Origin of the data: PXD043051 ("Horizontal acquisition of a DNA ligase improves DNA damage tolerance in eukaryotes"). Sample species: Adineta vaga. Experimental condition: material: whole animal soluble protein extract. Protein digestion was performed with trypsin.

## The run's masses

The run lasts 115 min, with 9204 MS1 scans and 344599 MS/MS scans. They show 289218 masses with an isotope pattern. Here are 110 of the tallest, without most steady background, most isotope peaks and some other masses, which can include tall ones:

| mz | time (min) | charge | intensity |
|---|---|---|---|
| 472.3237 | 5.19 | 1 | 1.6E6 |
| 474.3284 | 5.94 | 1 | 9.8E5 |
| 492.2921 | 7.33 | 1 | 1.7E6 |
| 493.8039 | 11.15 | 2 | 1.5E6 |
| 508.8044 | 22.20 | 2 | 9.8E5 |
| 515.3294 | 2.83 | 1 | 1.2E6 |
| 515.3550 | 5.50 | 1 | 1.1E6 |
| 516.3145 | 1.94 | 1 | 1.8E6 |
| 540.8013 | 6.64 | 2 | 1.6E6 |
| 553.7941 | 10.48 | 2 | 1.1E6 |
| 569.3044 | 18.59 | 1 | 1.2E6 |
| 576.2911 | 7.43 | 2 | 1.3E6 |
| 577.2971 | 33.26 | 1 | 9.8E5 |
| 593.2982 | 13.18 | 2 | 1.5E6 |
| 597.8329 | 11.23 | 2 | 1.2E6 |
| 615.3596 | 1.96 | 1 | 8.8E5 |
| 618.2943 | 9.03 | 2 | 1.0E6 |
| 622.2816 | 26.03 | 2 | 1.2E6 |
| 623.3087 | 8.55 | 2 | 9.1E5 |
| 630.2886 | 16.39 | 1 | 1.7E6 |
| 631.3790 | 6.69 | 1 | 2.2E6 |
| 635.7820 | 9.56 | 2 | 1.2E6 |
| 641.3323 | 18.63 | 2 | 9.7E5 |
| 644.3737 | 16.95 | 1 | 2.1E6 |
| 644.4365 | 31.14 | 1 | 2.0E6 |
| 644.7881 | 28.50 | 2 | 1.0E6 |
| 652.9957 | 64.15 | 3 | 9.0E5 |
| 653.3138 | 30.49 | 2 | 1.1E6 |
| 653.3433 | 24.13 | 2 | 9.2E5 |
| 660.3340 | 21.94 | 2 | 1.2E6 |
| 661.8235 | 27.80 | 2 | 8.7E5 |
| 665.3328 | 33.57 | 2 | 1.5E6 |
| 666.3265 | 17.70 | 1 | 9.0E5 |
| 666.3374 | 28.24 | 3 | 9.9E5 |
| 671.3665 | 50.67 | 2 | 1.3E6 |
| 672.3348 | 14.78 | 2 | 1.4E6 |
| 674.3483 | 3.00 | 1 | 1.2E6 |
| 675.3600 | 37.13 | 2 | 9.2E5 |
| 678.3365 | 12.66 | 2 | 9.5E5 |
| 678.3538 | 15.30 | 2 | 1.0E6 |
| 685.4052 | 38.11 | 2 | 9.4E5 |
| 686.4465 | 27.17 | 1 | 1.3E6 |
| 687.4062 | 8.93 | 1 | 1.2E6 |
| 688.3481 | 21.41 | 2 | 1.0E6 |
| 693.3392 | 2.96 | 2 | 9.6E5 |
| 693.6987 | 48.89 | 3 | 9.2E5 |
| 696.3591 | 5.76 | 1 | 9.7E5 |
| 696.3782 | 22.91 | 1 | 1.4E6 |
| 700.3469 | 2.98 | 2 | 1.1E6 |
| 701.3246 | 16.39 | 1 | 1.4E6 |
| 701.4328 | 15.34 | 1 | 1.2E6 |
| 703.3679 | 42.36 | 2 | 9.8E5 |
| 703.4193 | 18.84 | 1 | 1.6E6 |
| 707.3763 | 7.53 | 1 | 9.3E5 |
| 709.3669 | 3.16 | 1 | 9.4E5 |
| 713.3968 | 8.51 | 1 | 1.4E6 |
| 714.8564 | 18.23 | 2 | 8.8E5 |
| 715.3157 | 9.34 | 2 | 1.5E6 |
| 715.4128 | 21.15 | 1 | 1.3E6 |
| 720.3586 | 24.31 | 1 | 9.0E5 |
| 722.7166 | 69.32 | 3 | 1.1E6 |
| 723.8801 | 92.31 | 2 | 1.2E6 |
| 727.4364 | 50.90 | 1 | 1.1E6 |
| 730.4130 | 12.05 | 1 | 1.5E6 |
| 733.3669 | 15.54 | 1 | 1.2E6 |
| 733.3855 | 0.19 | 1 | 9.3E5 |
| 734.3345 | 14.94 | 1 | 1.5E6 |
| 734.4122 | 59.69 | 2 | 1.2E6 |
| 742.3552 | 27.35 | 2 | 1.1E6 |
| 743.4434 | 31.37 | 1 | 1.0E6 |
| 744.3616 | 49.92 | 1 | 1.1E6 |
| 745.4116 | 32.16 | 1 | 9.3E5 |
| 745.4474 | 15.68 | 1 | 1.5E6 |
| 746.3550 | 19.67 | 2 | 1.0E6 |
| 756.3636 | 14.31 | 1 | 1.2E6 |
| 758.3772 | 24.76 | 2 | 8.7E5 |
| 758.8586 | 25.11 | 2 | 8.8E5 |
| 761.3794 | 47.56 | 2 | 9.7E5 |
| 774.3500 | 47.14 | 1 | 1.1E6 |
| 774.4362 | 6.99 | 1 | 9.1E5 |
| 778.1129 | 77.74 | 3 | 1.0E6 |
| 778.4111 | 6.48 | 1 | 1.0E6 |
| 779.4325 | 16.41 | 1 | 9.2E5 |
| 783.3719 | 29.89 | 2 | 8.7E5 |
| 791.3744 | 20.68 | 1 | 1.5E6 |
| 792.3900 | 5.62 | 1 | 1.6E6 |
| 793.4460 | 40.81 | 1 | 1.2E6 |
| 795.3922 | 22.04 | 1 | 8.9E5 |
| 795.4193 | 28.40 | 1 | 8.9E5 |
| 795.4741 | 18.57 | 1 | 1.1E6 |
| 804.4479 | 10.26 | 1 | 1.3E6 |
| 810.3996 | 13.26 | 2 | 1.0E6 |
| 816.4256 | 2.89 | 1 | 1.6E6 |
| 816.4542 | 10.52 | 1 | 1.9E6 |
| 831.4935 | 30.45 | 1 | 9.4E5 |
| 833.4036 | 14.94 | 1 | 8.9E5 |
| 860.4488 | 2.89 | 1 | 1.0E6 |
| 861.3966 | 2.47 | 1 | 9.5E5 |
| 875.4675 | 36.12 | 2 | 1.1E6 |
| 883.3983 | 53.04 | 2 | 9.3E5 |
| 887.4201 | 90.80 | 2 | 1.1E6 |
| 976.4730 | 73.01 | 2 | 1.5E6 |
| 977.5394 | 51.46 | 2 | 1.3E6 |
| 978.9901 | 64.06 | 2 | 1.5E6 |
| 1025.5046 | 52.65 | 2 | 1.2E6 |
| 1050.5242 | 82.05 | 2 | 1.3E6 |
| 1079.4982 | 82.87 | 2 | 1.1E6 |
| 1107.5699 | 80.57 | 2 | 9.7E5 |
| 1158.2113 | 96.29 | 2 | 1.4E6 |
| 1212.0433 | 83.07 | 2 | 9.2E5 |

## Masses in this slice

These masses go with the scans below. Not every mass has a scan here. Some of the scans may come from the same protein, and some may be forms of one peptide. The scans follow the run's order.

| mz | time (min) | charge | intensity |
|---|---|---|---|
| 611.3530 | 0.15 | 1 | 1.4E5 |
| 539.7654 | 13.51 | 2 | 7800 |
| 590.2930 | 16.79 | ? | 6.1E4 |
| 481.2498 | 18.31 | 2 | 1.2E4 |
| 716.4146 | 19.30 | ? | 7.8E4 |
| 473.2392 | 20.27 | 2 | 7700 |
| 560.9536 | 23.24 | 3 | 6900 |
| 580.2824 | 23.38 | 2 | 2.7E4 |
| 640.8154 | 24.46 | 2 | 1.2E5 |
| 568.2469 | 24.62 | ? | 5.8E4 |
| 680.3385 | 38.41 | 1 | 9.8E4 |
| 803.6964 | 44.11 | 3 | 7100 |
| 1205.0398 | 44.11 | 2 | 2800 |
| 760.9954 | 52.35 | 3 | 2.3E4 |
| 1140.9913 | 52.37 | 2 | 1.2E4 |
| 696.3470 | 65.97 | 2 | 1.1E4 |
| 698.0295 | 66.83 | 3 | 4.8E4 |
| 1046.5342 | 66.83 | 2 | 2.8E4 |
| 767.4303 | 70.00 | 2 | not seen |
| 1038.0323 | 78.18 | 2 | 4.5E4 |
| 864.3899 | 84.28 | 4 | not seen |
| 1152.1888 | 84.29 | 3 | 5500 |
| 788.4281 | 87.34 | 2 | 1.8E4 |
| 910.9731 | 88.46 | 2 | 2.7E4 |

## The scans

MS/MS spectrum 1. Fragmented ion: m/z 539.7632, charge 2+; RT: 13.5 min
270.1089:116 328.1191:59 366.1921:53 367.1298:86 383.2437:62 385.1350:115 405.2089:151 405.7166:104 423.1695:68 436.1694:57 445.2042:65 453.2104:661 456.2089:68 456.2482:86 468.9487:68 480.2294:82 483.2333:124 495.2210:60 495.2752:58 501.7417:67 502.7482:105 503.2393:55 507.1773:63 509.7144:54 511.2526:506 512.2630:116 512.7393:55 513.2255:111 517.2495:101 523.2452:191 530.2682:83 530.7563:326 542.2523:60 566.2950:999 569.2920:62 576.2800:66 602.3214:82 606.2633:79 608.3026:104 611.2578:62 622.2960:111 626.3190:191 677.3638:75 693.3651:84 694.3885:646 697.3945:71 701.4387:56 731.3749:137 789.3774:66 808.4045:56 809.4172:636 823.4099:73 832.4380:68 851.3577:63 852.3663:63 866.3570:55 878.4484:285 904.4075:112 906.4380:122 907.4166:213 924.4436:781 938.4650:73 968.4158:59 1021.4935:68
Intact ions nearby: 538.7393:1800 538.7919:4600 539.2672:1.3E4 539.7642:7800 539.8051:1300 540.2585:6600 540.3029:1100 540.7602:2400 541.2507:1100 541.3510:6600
Call: GPDDKLYDR (0.99)
Protein: DUF7920 domain-containing protein (EDS130_LOCUS16427, A0A813Z6Z9, Adineta ricciae)
Labelled peaks: 566.2950 (y(4)), 924.4436 (y(7)), 453.2104 (y(3)), 694.3885 (y(5)), 809.4172 (y(6)), 511.2526 (y(8)^2+), 530.7563 (precursor-H2O^2+), 907.4166 (y(7)-NH3), 626.3190 (b(6)), 405.2089 (y(6)^2+), 906.4380 (y(7)-H2O), 270.1089 (b(3)), 385.1350 (b(4)), 904.4075 (b(8)), 513.2255 (b(5)), 608.3026 (b(6)-H2O), 367.1298 (b(4)-H2O), 677.3638 (y(5)-NH3), 1021.4935 (y(8)), 456.2089 (internal-PDDK), 789.3774 (b(7)), 569.2920 (internal-PDDKL), 495.2210 (b(5)-H2O)

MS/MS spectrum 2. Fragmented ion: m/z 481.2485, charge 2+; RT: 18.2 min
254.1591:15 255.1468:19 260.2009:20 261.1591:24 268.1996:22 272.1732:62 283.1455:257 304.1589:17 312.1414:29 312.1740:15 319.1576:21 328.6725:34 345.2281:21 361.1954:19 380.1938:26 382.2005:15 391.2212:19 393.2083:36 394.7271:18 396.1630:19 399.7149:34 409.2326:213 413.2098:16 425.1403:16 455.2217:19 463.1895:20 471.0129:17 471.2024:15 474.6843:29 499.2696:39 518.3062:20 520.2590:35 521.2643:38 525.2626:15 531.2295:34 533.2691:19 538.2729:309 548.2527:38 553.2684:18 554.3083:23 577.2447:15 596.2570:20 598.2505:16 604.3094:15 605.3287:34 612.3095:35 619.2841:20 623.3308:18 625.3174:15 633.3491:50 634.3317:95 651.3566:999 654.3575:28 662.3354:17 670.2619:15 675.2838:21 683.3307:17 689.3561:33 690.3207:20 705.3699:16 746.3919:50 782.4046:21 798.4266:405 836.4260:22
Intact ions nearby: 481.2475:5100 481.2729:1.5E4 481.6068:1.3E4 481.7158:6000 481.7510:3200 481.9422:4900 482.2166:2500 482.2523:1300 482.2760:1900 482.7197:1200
Call: YFLEHPR (0.99)
Protein: a variant or close relative of DUF7920 domain-containing protein (EDS130_LOCUS16427, A0A813Z6Z9, Adineta ricciae)
Labelled peaks: 651.3566 (y(5)), 798.4266 (y(6)), 538.2729 (y(4)), 283.1455 (a(2)), 409.2326 (y(3)), 634.3317 (y(5)-NH3), 272.1732 (y(2)), 633.3491 (y(5)-H2O), 520.2590 (y(4)-H2O), 399.7149 (y(6)^2+), 380.1938 (internal-LEH), 261.1591 (internal-FL), 690.3207 (b(5)), 255.1468 (y(2)-NH3), 391.2212 (y(3)-H2O), 553.2684 (b(4)), 254.1591 (y(2)-H2O)

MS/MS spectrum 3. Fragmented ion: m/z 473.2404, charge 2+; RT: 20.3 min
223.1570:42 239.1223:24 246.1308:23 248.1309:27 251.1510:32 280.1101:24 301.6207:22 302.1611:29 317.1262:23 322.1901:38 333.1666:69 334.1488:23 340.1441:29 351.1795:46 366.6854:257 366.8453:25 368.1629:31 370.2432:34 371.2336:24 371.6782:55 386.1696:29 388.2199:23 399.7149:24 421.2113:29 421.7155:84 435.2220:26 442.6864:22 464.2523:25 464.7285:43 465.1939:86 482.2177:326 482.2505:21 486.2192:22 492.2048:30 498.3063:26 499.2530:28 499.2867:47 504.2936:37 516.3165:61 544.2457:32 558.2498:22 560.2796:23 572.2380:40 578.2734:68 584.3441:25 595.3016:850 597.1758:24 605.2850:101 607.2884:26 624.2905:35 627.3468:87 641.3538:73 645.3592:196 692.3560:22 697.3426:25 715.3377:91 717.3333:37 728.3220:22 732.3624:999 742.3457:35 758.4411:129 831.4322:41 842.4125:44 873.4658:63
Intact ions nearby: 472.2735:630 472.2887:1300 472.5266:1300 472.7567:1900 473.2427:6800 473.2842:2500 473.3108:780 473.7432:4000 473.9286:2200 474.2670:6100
Call: NVHLC[Carbamidomethyl]FR (0.70); else NVHIC[Carbamidomethyl]FR (0.30)
The I/L forms fit the peaks equally well.
Protein: DUF7920 domain-containing protein (EDS130_LOCUS16427, A0A813Z6Z9, Adineta ricciae)
Labelled peaks (best match): 732.3624 (y(5)), 595.3016 (y(4)), 482.2177 (y(3)), 366.6854 (y(5)^2+), 715.3377 (y(5)-NH3), 465.1939 (y(3)-NH3), 333.1666 (b(3)-H2O), 578.2734 (y(4)-NH3), 351.1795 (b(3)), 464.7285 (precursor-NH3^2+), 223.1570 (internal-HL-CO), 831.4322 (y(6)), 322.1901 (y(2)), 624.2905 (b(5)), 251.1510 (internal-HL), 334.1488 (b(3)-NH3), 558.2498 (internal-HLC[Carbamidomethyl]F)

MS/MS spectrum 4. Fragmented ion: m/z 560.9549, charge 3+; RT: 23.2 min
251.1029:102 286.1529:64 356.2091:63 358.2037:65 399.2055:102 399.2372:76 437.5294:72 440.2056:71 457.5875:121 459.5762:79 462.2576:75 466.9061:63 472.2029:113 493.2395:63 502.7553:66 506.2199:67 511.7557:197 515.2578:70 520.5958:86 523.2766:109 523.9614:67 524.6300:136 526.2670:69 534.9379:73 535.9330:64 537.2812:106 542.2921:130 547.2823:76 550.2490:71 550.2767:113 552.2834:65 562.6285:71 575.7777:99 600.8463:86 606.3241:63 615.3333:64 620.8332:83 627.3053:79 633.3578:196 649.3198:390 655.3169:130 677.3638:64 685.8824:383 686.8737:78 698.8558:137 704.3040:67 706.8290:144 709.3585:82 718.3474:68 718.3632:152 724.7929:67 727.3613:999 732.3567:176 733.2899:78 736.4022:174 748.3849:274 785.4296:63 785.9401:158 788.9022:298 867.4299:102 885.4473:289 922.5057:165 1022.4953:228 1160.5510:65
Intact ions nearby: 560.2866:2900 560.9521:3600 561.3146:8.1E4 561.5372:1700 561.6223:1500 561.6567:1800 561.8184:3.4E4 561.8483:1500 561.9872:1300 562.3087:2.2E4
Call: NLGVFQHHDGVTGTAK (0.99)
Protein: mannosyl-oligosaccharide 1,3-1,6-alpha-mannosidase (JYZ213_LOCUS1521, A0A813NA48, Adineta steineri)
Labelled peaks: 727.3613 (y(14)^2+), 649.3198 (y(12)^2+), 885.4473 (y(9)), 748.3849 (y(8)), 1022.4953 (y(10)), 511.7557 (y(10)^2+), 633.3578 (y(7)), 732.3567 (b(14)^2+), 718.3632 (y(14)-H2O^2+), 698.8558 (y(13)^2+), 867.4299 (y(9)-H2O), 575.7777 (y(11)^2+), 502.7553 (y(10)-H2O^2+), 358.2037 (y(4)-H2O)

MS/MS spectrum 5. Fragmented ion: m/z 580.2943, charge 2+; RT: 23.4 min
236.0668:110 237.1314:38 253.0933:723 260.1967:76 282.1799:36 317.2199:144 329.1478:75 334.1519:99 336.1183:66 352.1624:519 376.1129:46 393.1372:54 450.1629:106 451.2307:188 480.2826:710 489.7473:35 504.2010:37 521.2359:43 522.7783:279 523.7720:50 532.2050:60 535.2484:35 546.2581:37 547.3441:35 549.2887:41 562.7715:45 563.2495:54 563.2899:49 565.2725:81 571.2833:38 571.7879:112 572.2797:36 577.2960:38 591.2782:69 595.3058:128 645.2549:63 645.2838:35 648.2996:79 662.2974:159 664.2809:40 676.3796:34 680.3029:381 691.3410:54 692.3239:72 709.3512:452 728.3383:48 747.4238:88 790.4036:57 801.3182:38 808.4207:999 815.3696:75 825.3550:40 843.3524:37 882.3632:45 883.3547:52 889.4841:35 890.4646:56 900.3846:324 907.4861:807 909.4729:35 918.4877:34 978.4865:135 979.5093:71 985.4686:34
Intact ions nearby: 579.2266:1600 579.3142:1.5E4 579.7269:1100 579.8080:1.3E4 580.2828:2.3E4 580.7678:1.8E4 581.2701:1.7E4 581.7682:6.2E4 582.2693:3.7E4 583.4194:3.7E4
Call: DHVVNDYGLK (0.99)
Protein: mannosyl-oligosaccharide 1,3-1,6-alpha-mannosidase (JYZ213_LOCUS1521, A0A813NA48, Adineta steineri)
Labelled peaks: 808.4207 (y(7)), 907.4861 (y(8)), 253.0933 (b(2)), 480.2826 (y(4)), 352.1624 (b(3)), 709.3512 (y(6)), 680.3029 (b(6)), 900.3846 (b(8)), 522.7783 (y(9)^2+), 451.2307 (b(4)), 317.2199 (y(3)), 595.3058 (y(5)), 450.1629 (internal-NDYG), 334.1519 (b(3)-H2O), 565.2725 (b(5)), 260.1967 (y(2)), 329.1478 (internal-VND), 692.3239 (y(6)-NH3), 336.1183 (internal-DYG), 790.4036 (y(7)-H2O), 890.4646 (y(8)-NH3), 691.3410 (y(6)-H2O), 883.3547 (b(8)-NH3), 825.3550 (b(7)-H2O), 571.2833 (precursor-H2O^2+), 577.2960 (y(5)-H2O), 889.4841 (y(8)-H2O)

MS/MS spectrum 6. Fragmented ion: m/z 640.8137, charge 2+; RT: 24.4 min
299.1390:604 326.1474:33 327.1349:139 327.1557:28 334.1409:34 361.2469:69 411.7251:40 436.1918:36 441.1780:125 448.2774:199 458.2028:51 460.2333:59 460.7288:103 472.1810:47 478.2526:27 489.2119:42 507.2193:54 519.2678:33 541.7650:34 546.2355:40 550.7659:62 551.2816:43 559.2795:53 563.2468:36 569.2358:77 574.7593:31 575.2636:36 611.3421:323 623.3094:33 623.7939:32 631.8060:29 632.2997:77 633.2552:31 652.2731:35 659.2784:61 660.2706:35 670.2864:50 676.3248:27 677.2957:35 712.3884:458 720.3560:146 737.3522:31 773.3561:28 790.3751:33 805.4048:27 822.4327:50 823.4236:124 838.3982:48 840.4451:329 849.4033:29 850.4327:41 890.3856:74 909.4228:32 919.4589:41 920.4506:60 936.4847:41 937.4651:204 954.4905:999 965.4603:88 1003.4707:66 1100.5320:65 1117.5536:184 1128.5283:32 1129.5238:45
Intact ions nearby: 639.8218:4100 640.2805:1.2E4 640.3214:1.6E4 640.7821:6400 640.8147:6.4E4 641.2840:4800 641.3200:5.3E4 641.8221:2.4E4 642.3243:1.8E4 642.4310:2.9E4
Call: YYNQSYTTIK (0.99)
Protein: Coatomer subunit zeta (EDS130_LOCUS26068, A0A814XIG4, Adineta ricciae)
Labelled peaks: 954.4905 (y(8)), 299.1390 (a(2)), 712.3884 (y(6)), 840.4451 (y(7)), 937.4651 (y(8)-NH3), 1117.5536 (y(9)), 327.1349 (b(2)), 441.1780 (b(3)), 823.4236 (y(7)-NH3), 632.2997 (precursor-NH3^2+), 569.2358 (b(4)), 361.2469 (y(3)), 1100.5320 (y(9)-NH3), 550.7659 (y(9)-NH3^2+), 559.2795 (y(9)^2+), 822.4327 (y(7)-H2O), 936.4847 (y(8)-H2O), 411.7251 (y(7)-H2O^2+), 631.8060 (precursor-H2O^2+)

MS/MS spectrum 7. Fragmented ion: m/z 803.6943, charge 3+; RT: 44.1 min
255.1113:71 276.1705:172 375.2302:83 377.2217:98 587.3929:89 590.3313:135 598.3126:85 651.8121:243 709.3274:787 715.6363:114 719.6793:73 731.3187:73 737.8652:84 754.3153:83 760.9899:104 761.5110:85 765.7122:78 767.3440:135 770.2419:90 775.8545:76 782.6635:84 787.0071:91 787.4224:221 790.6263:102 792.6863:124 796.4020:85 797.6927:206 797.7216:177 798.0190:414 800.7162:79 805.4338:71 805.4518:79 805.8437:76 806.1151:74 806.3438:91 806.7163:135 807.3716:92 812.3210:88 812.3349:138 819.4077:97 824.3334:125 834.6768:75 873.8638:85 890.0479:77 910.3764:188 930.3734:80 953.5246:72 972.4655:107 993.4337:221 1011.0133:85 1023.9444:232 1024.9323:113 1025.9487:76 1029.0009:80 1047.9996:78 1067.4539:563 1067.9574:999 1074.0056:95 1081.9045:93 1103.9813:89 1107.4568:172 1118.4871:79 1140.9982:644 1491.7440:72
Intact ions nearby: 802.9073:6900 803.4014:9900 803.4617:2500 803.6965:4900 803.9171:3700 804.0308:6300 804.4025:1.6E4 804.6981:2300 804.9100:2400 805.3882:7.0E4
Call: KFSGGLGDDDDREDDNQAWLR (0.90)
Protein: DUF7920 domain-containing protein (EDS130_LOCUS16427, A0A813Z6Z9, Adineta ricciae)
Labelled peaks: 1067.9574 (y(19)^2+ M+1), 709.3274 (y(11)^2+), 1140.9982 (y(20)^2+), 1067.4539 (y(19)^2+), 798.0190 (precursor-NH3^3+), 651.8121 (y(10)^2+), 1023.9444 (y(18)^2+), 787.4224 (y(6)), 797.6927 (precursor-H2O^3+), 910.3764 (y(15)^2+), 1107.4568 (b(11)), 276.1705 (b(2)), 590.3313 (b(6)), 754.3153 (b(14)^2+)

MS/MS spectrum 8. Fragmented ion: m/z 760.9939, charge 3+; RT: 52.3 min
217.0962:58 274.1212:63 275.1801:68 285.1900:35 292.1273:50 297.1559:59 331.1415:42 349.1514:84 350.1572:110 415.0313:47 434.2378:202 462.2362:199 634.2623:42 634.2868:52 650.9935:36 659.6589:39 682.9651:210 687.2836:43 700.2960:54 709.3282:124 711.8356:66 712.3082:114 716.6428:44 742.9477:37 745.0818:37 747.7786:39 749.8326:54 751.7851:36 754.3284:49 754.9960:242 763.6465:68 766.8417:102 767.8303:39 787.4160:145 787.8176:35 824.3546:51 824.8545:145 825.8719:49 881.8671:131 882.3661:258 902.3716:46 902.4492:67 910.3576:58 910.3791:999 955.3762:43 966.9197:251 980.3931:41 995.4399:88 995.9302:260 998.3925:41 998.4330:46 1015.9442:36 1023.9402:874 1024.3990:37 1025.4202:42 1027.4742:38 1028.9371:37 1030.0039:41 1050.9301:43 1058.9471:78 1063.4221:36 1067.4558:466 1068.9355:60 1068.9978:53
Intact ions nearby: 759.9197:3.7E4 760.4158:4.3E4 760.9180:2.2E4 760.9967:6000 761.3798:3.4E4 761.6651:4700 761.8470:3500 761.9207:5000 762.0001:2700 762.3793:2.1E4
Against scan 7, the neutral mass is about 128.10 Da lighter. Recurring here: scan 7's y(6), y(11)^2+, y(15)^2+, y(18)^2+ and y(19)^2+. Moved by the same mass: scan 7's b(6) to 462.2362 (b(5) here).
Call: FSGGLGDDDDREDDNQAWLR (0.99)
Protein: DUF7920 domain-containing protein (EDS130_LOCUS16427, A0A813Z6Z9, Adineta ricciae)
Labelled peaks: 910.3791 (y(15)^2+), 1023.9402 (y(18)^2+), 1067.4558 (y(19)^2+), 882.3661 (y(14)^2+ M+1), 966.9197 (y(16)^2+), 754.9960 (precursor-H2O^3+), 682.9651 (y(18)^3+), 434.2378 (a(5)), 462.2362 (b(5)), 787.4160 (y(6)), 881.8671 (y(14)^2+), 709.3282 (y(11)^2+), 766.8417 (y(12)^2+), 995.4399 (y(17)^2+), 349.1514 (b(4)), 1058.9471 (y(19)-NH3^2+), 902.4492 (y(7)), 274.1212 (b(3)-H2O), 217.0962 (b(2)-H2O), 634.2868 (b(7)), 824.3546 (y(13)^2+), 292.1273 (b(3)), 331.1415 (b(4)-H2O), 747.7786 (b(14)^2+)

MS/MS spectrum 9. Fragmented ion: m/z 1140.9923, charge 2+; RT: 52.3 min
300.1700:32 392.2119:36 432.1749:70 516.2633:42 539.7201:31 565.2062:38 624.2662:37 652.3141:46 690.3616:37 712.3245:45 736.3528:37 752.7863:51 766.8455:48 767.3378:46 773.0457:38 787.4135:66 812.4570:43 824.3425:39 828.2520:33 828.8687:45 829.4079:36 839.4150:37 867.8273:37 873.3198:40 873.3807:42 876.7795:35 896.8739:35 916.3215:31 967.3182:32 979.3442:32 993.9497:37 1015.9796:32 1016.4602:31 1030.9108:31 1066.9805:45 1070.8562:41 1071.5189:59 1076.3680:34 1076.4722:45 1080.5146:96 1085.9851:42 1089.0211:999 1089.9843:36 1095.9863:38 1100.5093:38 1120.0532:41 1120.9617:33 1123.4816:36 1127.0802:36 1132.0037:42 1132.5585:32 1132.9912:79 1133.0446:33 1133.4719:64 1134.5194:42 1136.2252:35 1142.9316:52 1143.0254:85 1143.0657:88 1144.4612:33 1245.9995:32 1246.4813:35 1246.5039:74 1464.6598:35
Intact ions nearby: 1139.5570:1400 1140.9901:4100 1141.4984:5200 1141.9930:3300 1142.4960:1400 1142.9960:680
Same neutral mass as scan 8, at another charge and at about the same time. The peaks in common include scan 8's y(6), y(12)^2+ and y(13)^2+.
Call: FSGGLGDDDDREDDNQAWLR (0.60)
Protein: DUF7920 domain-containing protein (EDS130_LOCUS16427, A0A813Z6Z9, Adineta ricciae), if the peptide is right
Labelled peaks: 1246.5039 (b(12)-H2O), 787.4135 (y(6)), 766.8455 (y(12)^2+), 1132.0037 (precursor-H2O^2+), 824.3425 (y(13)^2+)

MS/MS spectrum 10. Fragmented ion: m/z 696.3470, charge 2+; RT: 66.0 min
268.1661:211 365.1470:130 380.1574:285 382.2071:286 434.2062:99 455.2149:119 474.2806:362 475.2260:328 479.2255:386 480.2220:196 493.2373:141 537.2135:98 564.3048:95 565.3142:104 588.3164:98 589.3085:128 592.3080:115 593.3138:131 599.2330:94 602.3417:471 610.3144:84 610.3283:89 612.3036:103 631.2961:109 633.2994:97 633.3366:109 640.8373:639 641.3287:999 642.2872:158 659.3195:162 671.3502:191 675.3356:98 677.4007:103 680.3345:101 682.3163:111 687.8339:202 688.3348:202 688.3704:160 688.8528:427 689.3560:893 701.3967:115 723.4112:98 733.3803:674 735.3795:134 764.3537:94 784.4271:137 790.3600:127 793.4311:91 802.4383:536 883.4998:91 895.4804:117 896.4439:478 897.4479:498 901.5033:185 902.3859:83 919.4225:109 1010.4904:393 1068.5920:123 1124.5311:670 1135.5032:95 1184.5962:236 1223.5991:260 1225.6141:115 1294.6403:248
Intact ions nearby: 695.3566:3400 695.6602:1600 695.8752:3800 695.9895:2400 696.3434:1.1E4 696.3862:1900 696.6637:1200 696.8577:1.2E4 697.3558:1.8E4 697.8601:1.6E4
Call: PAVNNYMQWLR (0.95); else PAVNNYMQWIR (0.05)
The I/L forms fit the peaks equally well.
Protein: DUF7920 domain-containing protein (EDS130_LOCUS16427, A0A813Z6Z9, Adineta ricciae)
Labelled peaks (best match): 733.3803 (y(5)), 1124.5311 (y(8)), 897.4479 (y(6) M+1), 896.4439 (y(6)), 602.3417 (y(4)), 1010.4904 (y(7)), 479.2255 (b(5)-NH3), 474.2806 (y(3)), 382.2071 (b(4)), 1223.5991 (y(9)), 1294.6403 (y(10)), 268.1661 (b(3)), 688.3348 (precursor-NH3^2+ M+1), 687.8339 (precursor-NH3^2+), 659.3195 (b(6)), 642.2872 (b(6)-NH3), 790.3600 (b(7)), 612.3036 (y(9)^2+), 537.2135 (internal-NYMQ)

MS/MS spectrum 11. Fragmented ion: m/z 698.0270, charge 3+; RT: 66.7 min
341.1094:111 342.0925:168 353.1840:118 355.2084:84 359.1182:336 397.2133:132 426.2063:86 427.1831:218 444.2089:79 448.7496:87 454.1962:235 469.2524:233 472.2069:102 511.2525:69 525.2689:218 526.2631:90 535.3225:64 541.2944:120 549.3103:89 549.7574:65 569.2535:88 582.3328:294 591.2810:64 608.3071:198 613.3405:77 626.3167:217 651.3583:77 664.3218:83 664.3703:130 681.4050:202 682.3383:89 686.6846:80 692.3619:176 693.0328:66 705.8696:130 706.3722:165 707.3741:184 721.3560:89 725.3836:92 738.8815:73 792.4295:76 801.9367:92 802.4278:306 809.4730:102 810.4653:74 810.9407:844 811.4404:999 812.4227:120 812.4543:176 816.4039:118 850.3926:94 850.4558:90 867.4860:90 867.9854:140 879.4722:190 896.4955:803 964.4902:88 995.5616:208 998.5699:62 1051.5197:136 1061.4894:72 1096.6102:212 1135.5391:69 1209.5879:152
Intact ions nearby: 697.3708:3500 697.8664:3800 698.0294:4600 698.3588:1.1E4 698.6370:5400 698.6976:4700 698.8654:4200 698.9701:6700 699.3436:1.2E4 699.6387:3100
Call: QDDIPLGEQTVSQVLNHAK (0.99)
Protein: a variant or close relative of Coatomer subunit zeta (EDS130_LOCUS26068, A0A814XIG4, Adineta ricciae)
Labelled peaks: 811.4404 (y(15)^2+ M+1), 810.9407 (y(15)^2+), 896.4955 (y(8)), 359.1182 (b(3)), 802.4278 (y(15)-NH3^2+), 582.3328 (y(5)), 454.1962 (b(4)-H2O), 469.2524 (y(4)), 525.2689 (internal-PLGEQ), 626.3167 (internal-PLGEQT), 1096.6102 (y(10)), 995.5616 (y(9)), 681.4050 (y(6)), 879.4722 (y(8)-NH3), 692.3619 (precursor-NH3^3+), 342.0925 (b(3)-NH3), 706.3722 (y(13)^2+ M+1), 867.9854 (y(16)^2+ M+1), 705.8696 (y(13)^2+), 664.3703 (y(6)-NH3), 341.1094 (b(3)-H2O), 472.2069 (b(4)), 809.4730 (y(7)), 850.3926 (b(8)-H2O), 801.9367 (y(15)-H2O^2+), 867.4860 (y(16)^2+), 682.3383 (b(6)), 721.3560 (b(7)-H2O), 964.4902 (b(18)-H2O^2+), 569.2535 (b(5)), 448.7496 (y(8)^2+), 355.2084 (y(3)), 664.3218 (b(6)-H2O), 444.2089 (a(4)), 792.4295 (y(7)-NH3)

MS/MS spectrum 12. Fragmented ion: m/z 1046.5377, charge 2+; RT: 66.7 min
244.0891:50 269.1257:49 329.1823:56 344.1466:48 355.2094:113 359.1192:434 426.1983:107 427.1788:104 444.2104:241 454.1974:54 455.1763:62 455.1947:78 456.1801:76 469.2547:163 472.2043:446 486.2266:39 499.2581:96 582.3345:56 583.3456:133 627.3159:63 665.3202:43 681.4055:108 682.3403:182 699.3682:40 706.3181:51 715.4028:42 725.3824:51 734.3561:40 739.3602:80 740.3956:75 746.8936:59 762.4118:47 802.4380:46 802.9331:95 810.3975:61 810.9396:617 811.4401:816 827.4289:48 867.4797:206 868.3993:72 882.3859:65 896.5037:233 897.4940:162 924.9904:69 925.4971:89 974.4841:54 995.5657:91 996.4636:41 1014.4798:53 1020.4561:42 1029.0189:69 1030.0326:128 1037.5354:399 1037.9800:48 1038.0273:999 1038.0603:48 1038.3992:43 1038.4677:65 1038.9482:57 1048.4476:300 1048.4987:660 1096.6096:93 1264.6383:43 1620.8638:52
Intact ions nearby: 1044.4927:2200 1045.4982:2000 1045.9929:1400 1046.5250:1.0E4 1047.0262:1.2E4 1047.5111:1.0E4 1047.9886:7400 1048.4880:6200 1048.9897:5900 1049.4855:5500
The same neutral mass as scan 11, at another charge and at about the same time. The peaks in common include scan 11's y(4), y(5), y(6), y(8), y(9), y(10), y(15)^2+ and y(16)^2+.
Call: QDDIPLGEQTVSQVLNHAK (0.99)
Protein: a variant or close relative of Coatomer subunit zeta (EDS130_LOCUS26068, A0A814XIG4, Adineta ricciae)
Labelled peaks: 1038.0273 (precursor-NH3^2+), 811.4401 (y(15)^2+ M+1), 810.9396 (y(15)^2+), 472.2043 (b(4)), 359.1192 (b(3)), 1037.5354 (precursor-H2O^2+), 444.2104 (a(4)), 896.5037 (y(8)), 867.4797 (y(16)^2+), 682.3403 (b(6)), 469.2547 (y(4)), 355.2094 (y(3)), 681.4055 (y(6)), 1096.6096 (y(10)), 995.5657 (y(9)), 925.4971 (y(17)^2+ M+1), 739.3602 (b(7)), 868.3993 (b(8)), 924.9904 (y(17)^2+), 455.1763 (b(4)-NH3), 582.3345 (y(5)), 329.1823 (internal-QTV), 454.1974 (b(4)-H2O), 1620.8638 (y(15)), 244.0891 (b(2)), 344.1466 (internal-DDI), 762.4118 (y(14)^2+), 665.3202 (b(6)-NH3), 996.4636 (b(9))

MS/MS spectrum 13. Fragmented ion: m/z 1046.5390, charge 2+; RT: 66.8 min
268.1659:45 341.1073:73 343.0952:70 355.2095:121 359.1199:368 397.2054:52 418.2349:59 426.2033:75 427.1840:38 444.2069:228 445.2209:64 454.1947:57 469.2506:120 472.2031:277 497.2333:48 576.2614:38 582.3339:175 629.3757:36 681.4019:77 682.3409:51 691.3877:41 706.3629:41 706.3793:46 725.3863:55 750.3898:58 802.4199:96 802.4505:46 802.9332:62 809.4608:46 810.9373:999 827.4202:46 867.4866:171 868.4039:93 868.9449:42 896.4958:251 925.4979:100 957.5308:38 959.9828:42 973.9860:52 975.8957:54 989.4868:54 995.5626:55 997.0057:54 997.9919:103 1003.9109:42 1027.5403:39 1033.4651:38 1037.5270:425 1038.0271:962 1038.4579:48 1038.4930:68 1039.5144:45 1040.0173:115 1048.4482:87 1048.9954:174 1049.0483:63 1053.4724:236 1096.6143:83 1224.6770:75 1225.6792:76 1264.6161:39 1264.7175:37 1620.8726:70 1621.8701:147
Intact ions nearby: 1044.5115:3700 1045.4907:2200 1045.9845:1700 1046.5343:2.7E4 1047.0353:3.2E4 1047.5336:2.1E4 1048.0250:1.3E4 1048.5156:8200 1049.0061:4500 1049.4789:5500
Same precursor as scan 12 and at about the same time. Recurring here: that scan's y(5), y(6), y(8), y(9), y(10), y(15), y(15)^2+ and y(16)^2+.
Call: QDDIPLGEQTVSQVLNHAK (0.99)
Protein: a variant or close relative of Coatomer subunit zeta (EDS130_LOCUS26068, A0A814XIG4, Adineta ricciae)
Labelled peaks: 810.9373 (y(15)^2+), 1038.0271 (precursor-NH3^2+), 1037.5270 (precursor-H2O^2+), 359.1199 (b(3)), 472.2031 (b(4)), 896.4958 (y(8)), 444.2069 (a(4)), 582.3339 (y(5)), 867.4866 (y(16)^2+), 355.2095 (y(3)), 469.2506 (y(4)), 802.4199 (y(15)-NH3^2+), 868.4039 (b(8)), 1096.6143 (y(10)), 681.4019 (y(6)), 1225.6792 (y(11) M+1), 1224.6770 (y(11)), 341.1073 (b(3)-H2O), 1620.8726 (y(15)), 454.1947 (b(4)-H2O), 995.5626 (y(9)), 973.9860 (y(18)-NH3^2+), 397.2054 (internal-PLGE), 682.3409 (b(6)), 809.4608 (y(7)), 268.1659 (internal-PLG)

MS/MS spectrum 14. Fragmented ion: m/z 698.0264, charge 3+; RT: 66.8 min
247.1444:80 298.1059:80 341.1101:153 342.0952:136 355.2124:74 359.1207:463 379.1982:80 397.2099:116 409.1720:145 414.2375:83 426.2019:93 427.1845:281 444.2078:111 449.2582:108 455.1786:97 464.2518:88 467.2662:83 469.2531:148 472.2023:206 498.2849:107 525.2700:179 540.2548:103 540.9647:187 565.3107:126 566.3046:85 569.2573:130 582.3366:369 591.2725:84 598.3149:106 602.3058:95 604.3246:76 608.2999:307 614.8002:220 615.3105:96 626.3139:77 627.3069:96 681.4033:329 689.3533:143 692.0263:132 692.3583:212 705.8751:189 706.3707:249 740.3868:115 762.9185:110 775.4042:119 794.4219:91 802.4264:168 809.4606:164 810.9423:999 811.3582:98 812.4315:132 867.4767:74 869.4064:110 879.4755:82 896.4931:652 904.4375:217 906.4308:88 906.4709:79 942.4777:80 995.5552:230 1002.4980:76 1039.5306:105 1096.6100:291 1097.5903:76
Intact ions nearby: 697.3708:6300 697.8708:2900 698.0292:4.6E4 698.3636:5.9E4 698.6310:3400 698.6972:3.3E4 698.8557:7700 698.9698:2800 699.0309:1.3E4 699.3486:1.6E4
Same precursor as scan 11 and at about the same time. The peaks in common include that scan's y(6), y(7), y(8), y(9), y(10), y(13)^2+, y(15)^2+ and y(16)^2+.
Call: QDDIPLGEQTVSQVLNHAK (0.99)
Protein: a variant or close relative of Coatomer subunit zeta (EDS130_LOCUS26068, A0A814XIG4, Adineta ricciae)
Labelled peaks: 810.9423 (y(15)^2+), 896.4931 (y(8)), 359.1207 (b(3)), 582.3366 (y(5)), 681.4033 (y(6)), 1096.6100 (y(10)), 706.3707 (y(13)^2+ M+1), 995.5552 (y(9)), 692.3583 (precursor-NH3^3+), 472.2023 (b(4)), 705.8751 (y(13)^2+), 525.2700 (internal-PLGEQ), 802.4264 (y(15)-NH3^2+), 809.4606 (y(7)), 341.1101 (b(3)-H2O), 469.2531 (y(4)), 342.0952 (b(3)-NH3), 692.0263 (precursor-H2O^3+), 569.2573 (b(5)), 565.3107 (y(5)-NH3), 397.2099 (internal-PLGE), 444.2078 (a(4)), 498.2849 (y(9)^2+), 455.1786 (b(4)-NH3), 414.2375 (internal-VSQV), 879.4755 (y(8)-NH3), 626.3139 (internal-PLGEQT), 604.3246 (y(11)-NH3^2+), 867.4767 (y(16)^2+), 355.2124 (y(3))

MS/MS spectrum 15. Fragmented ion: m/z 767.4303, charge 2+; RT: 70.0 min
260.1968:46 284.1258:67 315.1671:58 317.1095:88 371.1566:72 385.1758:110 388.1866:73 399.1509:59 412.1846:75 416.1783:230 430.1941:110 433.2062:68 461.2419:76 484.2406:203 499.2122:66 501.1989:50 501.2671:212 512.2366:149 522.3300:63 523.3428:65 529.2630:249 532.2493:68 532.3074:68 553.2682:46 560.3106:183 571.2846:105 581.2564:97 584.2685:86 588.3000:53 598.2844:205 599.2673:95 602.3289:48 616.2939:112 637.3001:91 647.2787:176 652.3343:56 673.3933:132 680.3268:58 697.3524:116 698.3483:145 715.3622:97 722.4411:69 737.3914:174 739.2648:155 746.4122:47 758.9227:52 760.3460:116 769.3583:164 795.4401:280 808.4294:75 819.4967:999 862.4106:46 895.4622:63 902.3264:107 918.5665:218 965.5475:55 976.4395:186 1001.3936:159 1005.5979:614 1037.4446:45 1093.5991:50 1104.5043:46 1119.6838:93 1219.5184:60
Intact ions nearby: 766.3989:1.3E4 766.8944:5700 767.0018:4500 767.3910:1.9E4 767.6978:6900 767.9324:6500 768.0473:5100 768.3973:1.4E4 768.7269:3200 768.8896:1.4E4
Call: VSDNISVPSLYVIK (0.99)
Protein: a variant or close relative of Coatomer subunit zeta (EDS130_LOCUS26068, A0A814XIG4, Adineta ricciae)
Labelled peaks: 819.4967 (y(7)), 1005.5979 (y(9)), 529.2630 (b(5)), 416.1783 (b(4)), 918.5665 (y(8)), 501.2671 (a(5)), 598.2844 (b(6)-H2O), 560.3106 (internal-PSLYV), 512.2366 (b(5)-NH3), 673.3933 (internal-PSLYVI), 697.3524 (b(7)-H2O), 616.2939 (b(6)), 430.1941 (internal-SDNI), 715.3622 (b(7)), 599.2673 (b(6)-NH3), 317.1095 (internal-SDN), 461.2419 (internal-PSLY), 722.4411 (y(6)), 284.1258 (b(3)-H2O), 522.3300 (y(4)), 399.1509 (b(4)-NH3), 315.1671 (internal-NIS), 588.3000 (a(6)), 758.9227 (precursor-NH3^2+), 260.1968 (y(2))

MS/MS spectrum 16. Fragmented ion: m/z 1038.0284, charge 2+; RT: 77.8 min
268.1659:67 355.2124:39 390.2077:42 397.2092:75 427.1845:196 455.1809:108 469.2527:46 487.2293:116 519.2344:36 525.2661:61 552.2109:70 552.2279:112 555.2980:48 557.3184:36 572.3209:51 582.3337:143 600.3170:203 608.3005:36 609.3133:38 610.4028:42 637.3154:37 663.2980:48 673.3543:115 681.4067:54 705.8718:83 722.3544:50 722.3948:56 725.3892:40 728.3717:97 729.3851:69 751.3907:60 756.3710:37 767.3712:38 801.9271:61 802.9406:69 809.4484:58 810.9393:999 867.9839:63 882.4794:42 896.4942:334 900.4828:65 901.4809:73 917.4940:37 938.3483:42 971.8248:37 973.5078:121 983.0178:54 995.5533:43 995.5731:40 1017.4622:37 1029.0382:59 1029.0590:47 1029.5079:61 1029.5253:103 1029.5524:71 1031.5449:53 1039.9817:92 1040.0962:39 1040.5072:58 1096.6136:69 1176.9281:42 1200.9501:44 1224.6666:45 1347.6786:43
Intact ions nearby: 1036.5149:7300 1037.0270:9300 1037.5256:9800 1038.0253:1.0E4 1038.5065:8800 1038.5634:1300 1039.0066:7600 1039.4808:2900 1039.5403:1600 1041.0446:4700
Relative to scan 14, the neutral mass is about 17.02 Da lighter. The peaks in common include scan 14's y(5), y(6), y(7), y(8), y(9), y(10), y(13)^2+ and y(15)^2+. Moved by the same mass: scan 14's b(4) to 455.1809.
Call: [Gln->pyro-Glu]-QDDIPLGEQTVSQVLNHAK (0.99)
Protein: a variant or close relative of Coatomer subunit zeta (EDS130_LOCUS26068, A0A814XIG4, Adineta ricciae)
Labelled peaks: 810.9393 (y(15)^2+), 896.4942 (y(8)), 427.1845 (a(4)), 582.3337 (y(5)), 973.5078 (y(18)-H2O^2+), 552.2279 (b(5)), 455.1809 (b(4)), 705.8718 (y(13)^2+), 397.2092 (internal-PLGE), 1096.6136 (y(10)), 268.1659 (internal-PLG), 525.2661 (internal-PLGEQ), 1029.5079 (precursor-NH3^2+), 801.9271 (y(15)-H2O^2+), 1029.0382 (precursor-H2O^2+), 809.4484 (y(7)), 681.4067 (y(6)), 469.2527 (y(4)), 1224.6666 (y(11)), 995.5731 (y(9)), 355.2124 (y(3))

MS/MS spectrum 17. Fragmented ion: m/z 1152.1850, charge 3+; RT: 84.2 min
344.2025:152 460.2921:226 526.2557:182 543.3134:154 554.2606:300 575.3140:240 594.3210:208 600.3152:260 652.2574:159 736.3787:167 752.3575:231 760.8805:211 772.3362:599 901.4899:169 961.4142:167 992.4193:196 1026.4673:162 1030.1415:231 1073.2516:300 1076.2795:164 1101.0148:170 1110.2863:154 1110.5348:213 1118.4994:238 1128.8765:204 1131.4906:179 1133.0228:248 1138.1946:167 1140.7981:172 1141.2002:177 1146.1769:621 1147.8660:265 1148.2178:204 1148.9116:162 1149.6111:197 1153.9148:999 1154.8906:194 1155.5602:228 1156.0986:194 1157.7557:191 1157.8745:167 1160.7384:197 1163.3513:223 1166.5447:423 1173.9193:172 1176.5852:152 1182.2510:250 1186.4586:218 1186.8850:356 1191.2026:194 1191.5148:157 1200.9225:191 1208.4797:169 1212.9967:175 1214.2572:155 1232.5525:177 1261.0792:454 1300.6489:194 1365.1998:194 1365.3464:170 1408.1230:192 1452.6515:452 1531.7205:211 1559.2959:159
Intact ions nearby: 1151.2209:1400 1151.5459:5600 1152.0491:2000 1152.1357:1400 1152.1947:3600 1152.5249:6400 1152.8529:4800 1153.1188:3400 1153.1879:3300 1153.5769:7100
Call: none found

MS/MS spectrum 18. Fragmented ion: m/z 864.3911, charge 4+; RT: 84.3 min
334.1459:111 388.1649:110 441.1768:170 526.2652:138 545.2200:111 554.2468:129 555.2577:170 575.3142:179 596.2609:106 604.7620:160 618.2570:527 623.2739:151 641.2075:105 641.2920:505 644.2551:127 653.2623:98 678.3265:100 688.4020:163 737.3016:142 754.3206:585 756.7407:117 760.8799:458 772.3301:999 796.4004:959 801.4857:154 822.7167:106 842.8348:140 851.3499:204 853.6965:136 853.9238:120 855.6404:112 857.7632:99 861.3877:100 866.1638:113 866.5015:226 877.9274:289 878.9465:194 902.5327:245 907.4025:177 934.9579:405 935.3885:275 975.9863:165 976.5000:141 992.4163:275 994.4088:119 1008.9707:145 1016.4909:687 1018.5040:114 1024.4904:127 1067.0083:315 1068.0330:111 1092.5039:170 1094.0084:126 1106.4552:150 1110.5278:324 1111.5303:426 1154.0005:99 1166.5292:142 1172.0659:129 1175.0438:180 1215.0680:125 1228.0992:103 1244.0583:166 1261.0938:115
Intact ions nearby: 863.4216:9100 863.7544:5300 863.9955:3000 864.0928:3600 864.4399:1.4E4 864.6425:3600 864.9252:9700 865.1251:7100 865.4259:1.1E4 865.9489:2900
Call: none found

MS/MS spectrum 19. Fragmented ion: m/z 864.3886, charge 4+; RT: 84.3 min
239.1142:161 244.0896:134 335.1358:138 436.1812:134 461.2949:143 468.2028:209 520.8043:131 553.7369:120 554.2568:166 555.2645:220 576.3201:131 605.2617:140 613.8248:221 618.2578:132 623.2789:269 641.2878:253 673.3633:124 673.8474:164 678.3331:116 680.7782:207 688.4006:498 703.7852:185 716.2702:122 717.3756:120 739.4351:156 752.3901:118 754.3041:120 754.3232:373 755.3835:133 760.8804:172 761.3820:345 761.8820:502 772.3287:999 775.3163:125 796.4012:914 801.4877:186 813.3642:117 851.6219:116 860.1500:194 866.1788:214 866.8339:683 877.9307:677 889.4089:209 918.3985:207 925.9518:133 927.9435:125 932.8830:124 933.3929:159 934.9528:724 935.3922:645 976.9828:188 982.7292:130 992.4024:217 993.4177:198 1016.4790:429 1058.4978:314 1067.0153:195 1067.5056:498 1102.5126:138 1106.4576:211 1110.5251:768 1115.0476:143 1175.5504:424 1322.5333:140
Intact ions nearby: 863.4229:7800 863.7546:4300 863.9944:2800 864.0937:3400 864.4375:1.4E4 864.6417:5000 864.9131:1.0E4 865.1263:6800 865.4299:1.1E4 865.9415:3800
Call: not identified

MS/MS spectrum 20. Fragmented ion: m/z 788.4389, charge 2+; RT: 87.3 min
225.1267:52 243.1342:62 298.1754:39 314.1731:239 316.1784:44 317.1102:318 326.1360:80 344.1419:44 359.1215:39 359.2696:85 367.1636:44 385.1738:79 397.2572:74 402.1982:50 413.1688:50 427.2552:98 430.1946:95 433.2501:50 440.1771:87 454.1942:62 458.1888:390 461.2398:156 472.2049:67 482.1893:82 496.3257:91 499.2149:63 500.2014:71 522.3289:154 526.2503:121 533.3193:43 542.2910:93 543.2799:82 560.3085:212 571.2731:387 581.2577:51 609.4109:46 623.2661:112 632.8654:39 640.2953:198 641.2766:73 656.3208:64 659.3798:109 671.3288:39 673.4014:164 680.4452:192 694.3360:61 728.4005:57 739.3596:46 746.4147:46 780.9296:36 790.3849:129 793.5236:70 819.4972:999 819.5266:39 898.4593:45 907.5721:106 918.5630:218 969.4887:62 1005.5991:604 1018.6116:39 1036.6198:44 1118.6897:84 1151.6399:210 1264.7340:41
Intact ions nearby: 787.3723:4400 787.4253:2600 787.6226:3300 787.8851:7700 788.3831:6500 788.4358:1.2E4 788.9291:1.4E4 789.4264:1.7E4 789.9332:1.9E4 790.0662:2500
Against scan 15, this peptide measures about 42.02 Da heavier. Shared peaks include scan 15's y(4), y(7), y(8) and y(9). Shifted by that mass: that scan's b(4) to 458.1888, b(5) to 571.2731.
Call: [Acetyl]-VSDNISVPSLYVIK (0.99)
Protein: a variant or close relative of Coatomer subunit zeta (EDS130_LOCUS26068, A0A814XIG4, Adineta ricciae)
Labelled peaks: 819.4972 (y(7)), 1005.5991 (y(9)), 458.1888 (b(4)), 571.2731 (b(5)), 317.1102 (internal-SDN), 918.5630 (y(8)), 560.3085 (internal-PSLYV), 640.2953 (b(6)-H2O), 461.2398 (internal-PSLY), 522.3289 (y(4)), 430.1946 (a(4)), 440.1771 (b(4)-H2O), 359.2696 (y(3)), 1118.6897 (y(10)), 543.2799 (a(5)), 326.1360 (b(3)-H2O), 641.2766 (b(6)-NH3), 739.3596 (b(7)-H2O), 344.1419 (b(3)), 298.1754 (internal-PSL)

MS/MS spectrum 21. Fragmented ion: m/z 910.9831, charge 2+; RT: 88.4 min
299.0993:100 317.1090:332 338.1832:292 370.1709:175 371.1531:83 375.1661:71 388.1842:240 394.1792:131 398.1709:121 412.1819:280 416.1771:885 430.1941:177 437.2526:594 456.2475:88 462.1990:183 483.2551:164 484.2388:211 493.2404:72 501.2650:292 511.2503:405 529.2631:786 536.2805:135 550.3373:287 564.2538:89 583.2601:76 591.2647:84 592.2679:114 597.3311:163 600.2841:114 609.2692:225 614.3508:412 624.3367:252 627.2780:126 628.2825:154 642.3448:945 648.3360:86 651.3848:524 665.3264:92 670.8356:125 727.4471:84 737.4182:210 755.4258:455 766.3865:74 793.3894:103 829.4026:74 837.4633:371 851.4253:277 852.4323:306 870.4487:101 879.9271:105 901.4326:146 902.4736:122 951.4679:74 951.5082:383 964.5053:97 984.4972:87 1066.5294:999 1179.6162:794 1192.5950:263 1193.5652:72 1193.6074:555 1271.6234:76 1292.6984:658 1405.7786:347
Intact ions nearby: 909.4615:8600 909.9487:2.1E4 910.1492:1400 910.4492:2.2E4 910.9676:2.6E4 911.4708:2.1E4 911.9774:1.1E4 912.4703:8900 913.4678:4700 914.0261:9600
Call: GSGDVILLDNWTIVYR (0.99)
Protein: Coatomer subunit zeta (EDS130_LOCUS26068, A0A814XIG4, Adineta ricciae)
Labelled peaks: 1066.5294 (y(8)), 642.3448 (b(7)), 416.1771 (b(5)), 1179.6162 (y(9)), 529.2631 (b(6)), 1292.6984 (y(10)), 437.2526 (y(3)), 651.3848 (y(5)), 755.4258 (b(8)), 614.3508 (a(7)), 511.2503 (b(6)-H2O), 951.5082 (y(7)), 837.4633 (y(6)), 1405.7786 (y(11)), 317.1090 (b(4)), 852.4323 (b(9)-H2O), 338.1832 (y(2)), 501.2650 (a(6)), 550.3373 (y(4)), 624.3367 (b(7)-H2O), 388.1842 (a(5)), 737.4182 (b(8)-H2O), 902.4736 (precursor-NH3^2+), 398.1709 (b(5)-H2O), 870.4487 (b(9)), 299.0993 (b(4)-H2O), 456.2475 (internal-LLDN), 984.4972 (b(10)), 1271.6234 (b(12))

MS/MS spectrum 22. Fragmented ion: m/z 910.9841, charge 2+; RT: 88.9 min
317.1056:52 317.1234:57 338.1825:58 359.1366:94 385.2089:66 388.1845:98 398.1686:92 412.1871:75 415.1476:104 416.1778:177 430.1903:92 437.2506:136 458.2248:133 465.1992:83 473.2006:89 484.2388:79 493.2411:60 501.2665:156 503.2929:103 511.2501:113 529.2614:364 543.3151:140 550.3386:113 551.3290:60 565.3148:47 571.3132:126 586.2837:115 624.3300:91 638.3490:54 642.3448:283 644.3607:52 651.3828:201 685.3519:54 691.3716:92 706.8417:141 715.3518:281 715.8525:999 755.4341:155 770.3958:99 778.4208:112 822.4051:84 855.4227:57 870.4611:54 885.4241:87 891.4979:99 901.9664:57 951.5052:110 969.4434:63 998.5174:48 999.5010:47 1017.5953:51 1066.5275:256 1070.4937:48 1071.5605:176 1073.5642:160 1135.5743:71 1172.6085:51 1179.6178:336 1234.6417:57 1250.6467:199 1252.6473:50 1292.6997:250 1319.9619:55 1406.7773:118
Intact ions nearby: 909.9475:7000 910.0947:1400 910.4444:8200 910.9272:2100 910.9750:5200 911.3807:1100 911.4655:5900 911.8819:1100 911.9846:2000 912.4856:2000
Same precursor as scan 21 and at about the same time. Recurring here: scan 21's y(2), y(3), y(4), y(5), y(7), y(8), y(9) and y(10).
Call: GSGDVILLDNWTIVYR (0.99)
Protein: Coatomer subunit zeta (EDS130_LOCUS26068, A0A814XIG4, Adineta ricciae)
Labelled peaks: 529.2614 (b(6)), 1179.6178 (y(9)), 642.3448 (b(7)), 1066.5275 (y(8)), 1292.6997 (y(10)), 651.3828 (y(5)), 416.1778 (b(5)), 501.2665 (a(6)), 755.4341 (b(8)), 437.2506 (y(3)), 550.3386 (y(4)), 511.2501 (b(6)-H2O), 951.5052 (y(7)), 388.1845 (a(5)), 398.1686 (b(5)-H2O), 624.3300 (b(7)-H2O), 385.2089 (internal-GDVI), 338.1825 (y(2)), 870.4611 (b(9)), 317.1056 (b(4))

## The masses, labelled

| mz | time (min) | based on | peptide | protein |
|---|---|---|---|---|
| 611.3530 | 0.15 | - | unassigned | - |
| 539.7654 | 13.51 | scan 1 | GPDDKLYDR | DUF7920 domain-containing protein (A0A813Z6Z9) |
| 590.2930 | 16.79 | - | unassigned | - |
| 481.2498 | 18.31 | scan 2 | YFLEHPR | a variant or close relative of DUF7920 domain-containing protein (A0A813Z6Z9) |
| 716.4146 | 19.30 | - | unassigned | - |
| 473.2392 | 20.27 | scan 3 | NVHLC[Carbamidomethyl]FR (I or L uncertain) | DUF7920 domain-containing protein (A0A813Z6Z9) |
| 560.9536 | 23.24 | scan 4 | NLGVFQHHDGVTGTAK | mannosyl-oligosaccharide 1,3-1,6-alpha-mannosidase (A0A813NA48) |
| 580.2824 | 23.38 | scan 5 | DHVVNDYGLK | mannosyl-oligosaccharide 1,3-1,6-alpha-mannosidase (A0A813NA48) |
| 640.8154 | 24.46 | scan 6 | YYNQSYTTIK | Coatomer subunit zeta (A0A814XIG4) |
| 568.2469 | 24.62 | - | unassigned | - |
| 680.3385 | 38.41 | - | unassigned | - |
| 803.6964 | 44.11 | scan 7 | KFSGGLGDDDDREDDNQAWLR | DUF7920 domain-containing protein (A0A813Z6Z9) |
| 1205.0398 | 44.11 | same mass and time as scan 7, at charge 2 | KFSGGLGDDDDREDDNQAWLR | DUF7920 domain-containing protein (A0A813Z6Z9) |
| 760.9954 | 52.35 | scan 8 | FSGGLGDDDDREDDNQAWLR | DUF7920 domain-containing protein (A0A813Z6Z9) |
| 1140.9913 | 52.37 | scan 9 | FSGGLGDDDDREDDNQAWLR (uncertain) | DUF7920 domain-containing protein (A0A813Z6Z9), if the peptide is right |
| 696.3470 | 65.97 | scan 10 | PAVNNYMQWLR | DUF7920 domain-containing protein (A0A813Z6Z9) |
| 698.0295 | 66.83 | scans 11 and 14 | QDDIPLGEQTVSQVLNHAK | a variant or close relative of Coatomer subunit zeta (A0A814XIG4) |
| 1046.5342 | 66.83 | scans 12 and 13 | QDDIPLGEQTVSQVLNHAK | a variant or close relative of Coatomer subunit zeta (A0A814XIG4) |
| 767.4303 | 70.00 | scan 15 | VSDNISVPSLYVIK | a variant or close relative of Coatomer subunit zeta (A0A814XIG4) |
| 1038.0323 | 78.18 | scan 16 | [Gln->pyro-Glu]-QDDIPLGEQTVSQVLNHAK | a variant or close relative of Coatomer subunit zeta (A0A814XIG4) |
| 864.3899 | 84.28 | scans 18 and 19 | unassigned | - |
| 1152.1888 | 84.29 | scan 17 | unassigned | - |
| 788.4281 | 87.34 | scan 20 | [Acetyl]-VSDNISVPSLYVIK | a variant or close relative of Coatomer subunit zeta (A0A814XIG4) |
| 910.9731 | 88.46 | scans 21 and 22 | GSGDVILLDNWTIVYR | Coatomer subunit zeta (A0A814XIG4) |

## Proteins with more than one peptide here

- Scans 1, 2, 3, 7, 8 and 10: 6 peptides of DUF7920 domain-containing protein (EDS130_LOCUS16427, A0A813Z6Z9, Adineta ricciae) or of its close relatives. Scan 9 may belong here too.
- Scans 4 and 5: 2 peptides of mannosyl-oligosaccharide 1,3-1,6-alpha-mannosidase (JYZ213_LOCUS1521, A0A813NA48, Adineta steineri). These scans cover residues 863-888 of its 1478 residues.
- Scans 6, 11, 12, 13, 14, 15, 16, 20, 21 and 22: 4 peptides of Coatomer subunit zeta (EDS130_LOCUS26068, A0A814XIG4, Adineta ricciae) or of its close relatives.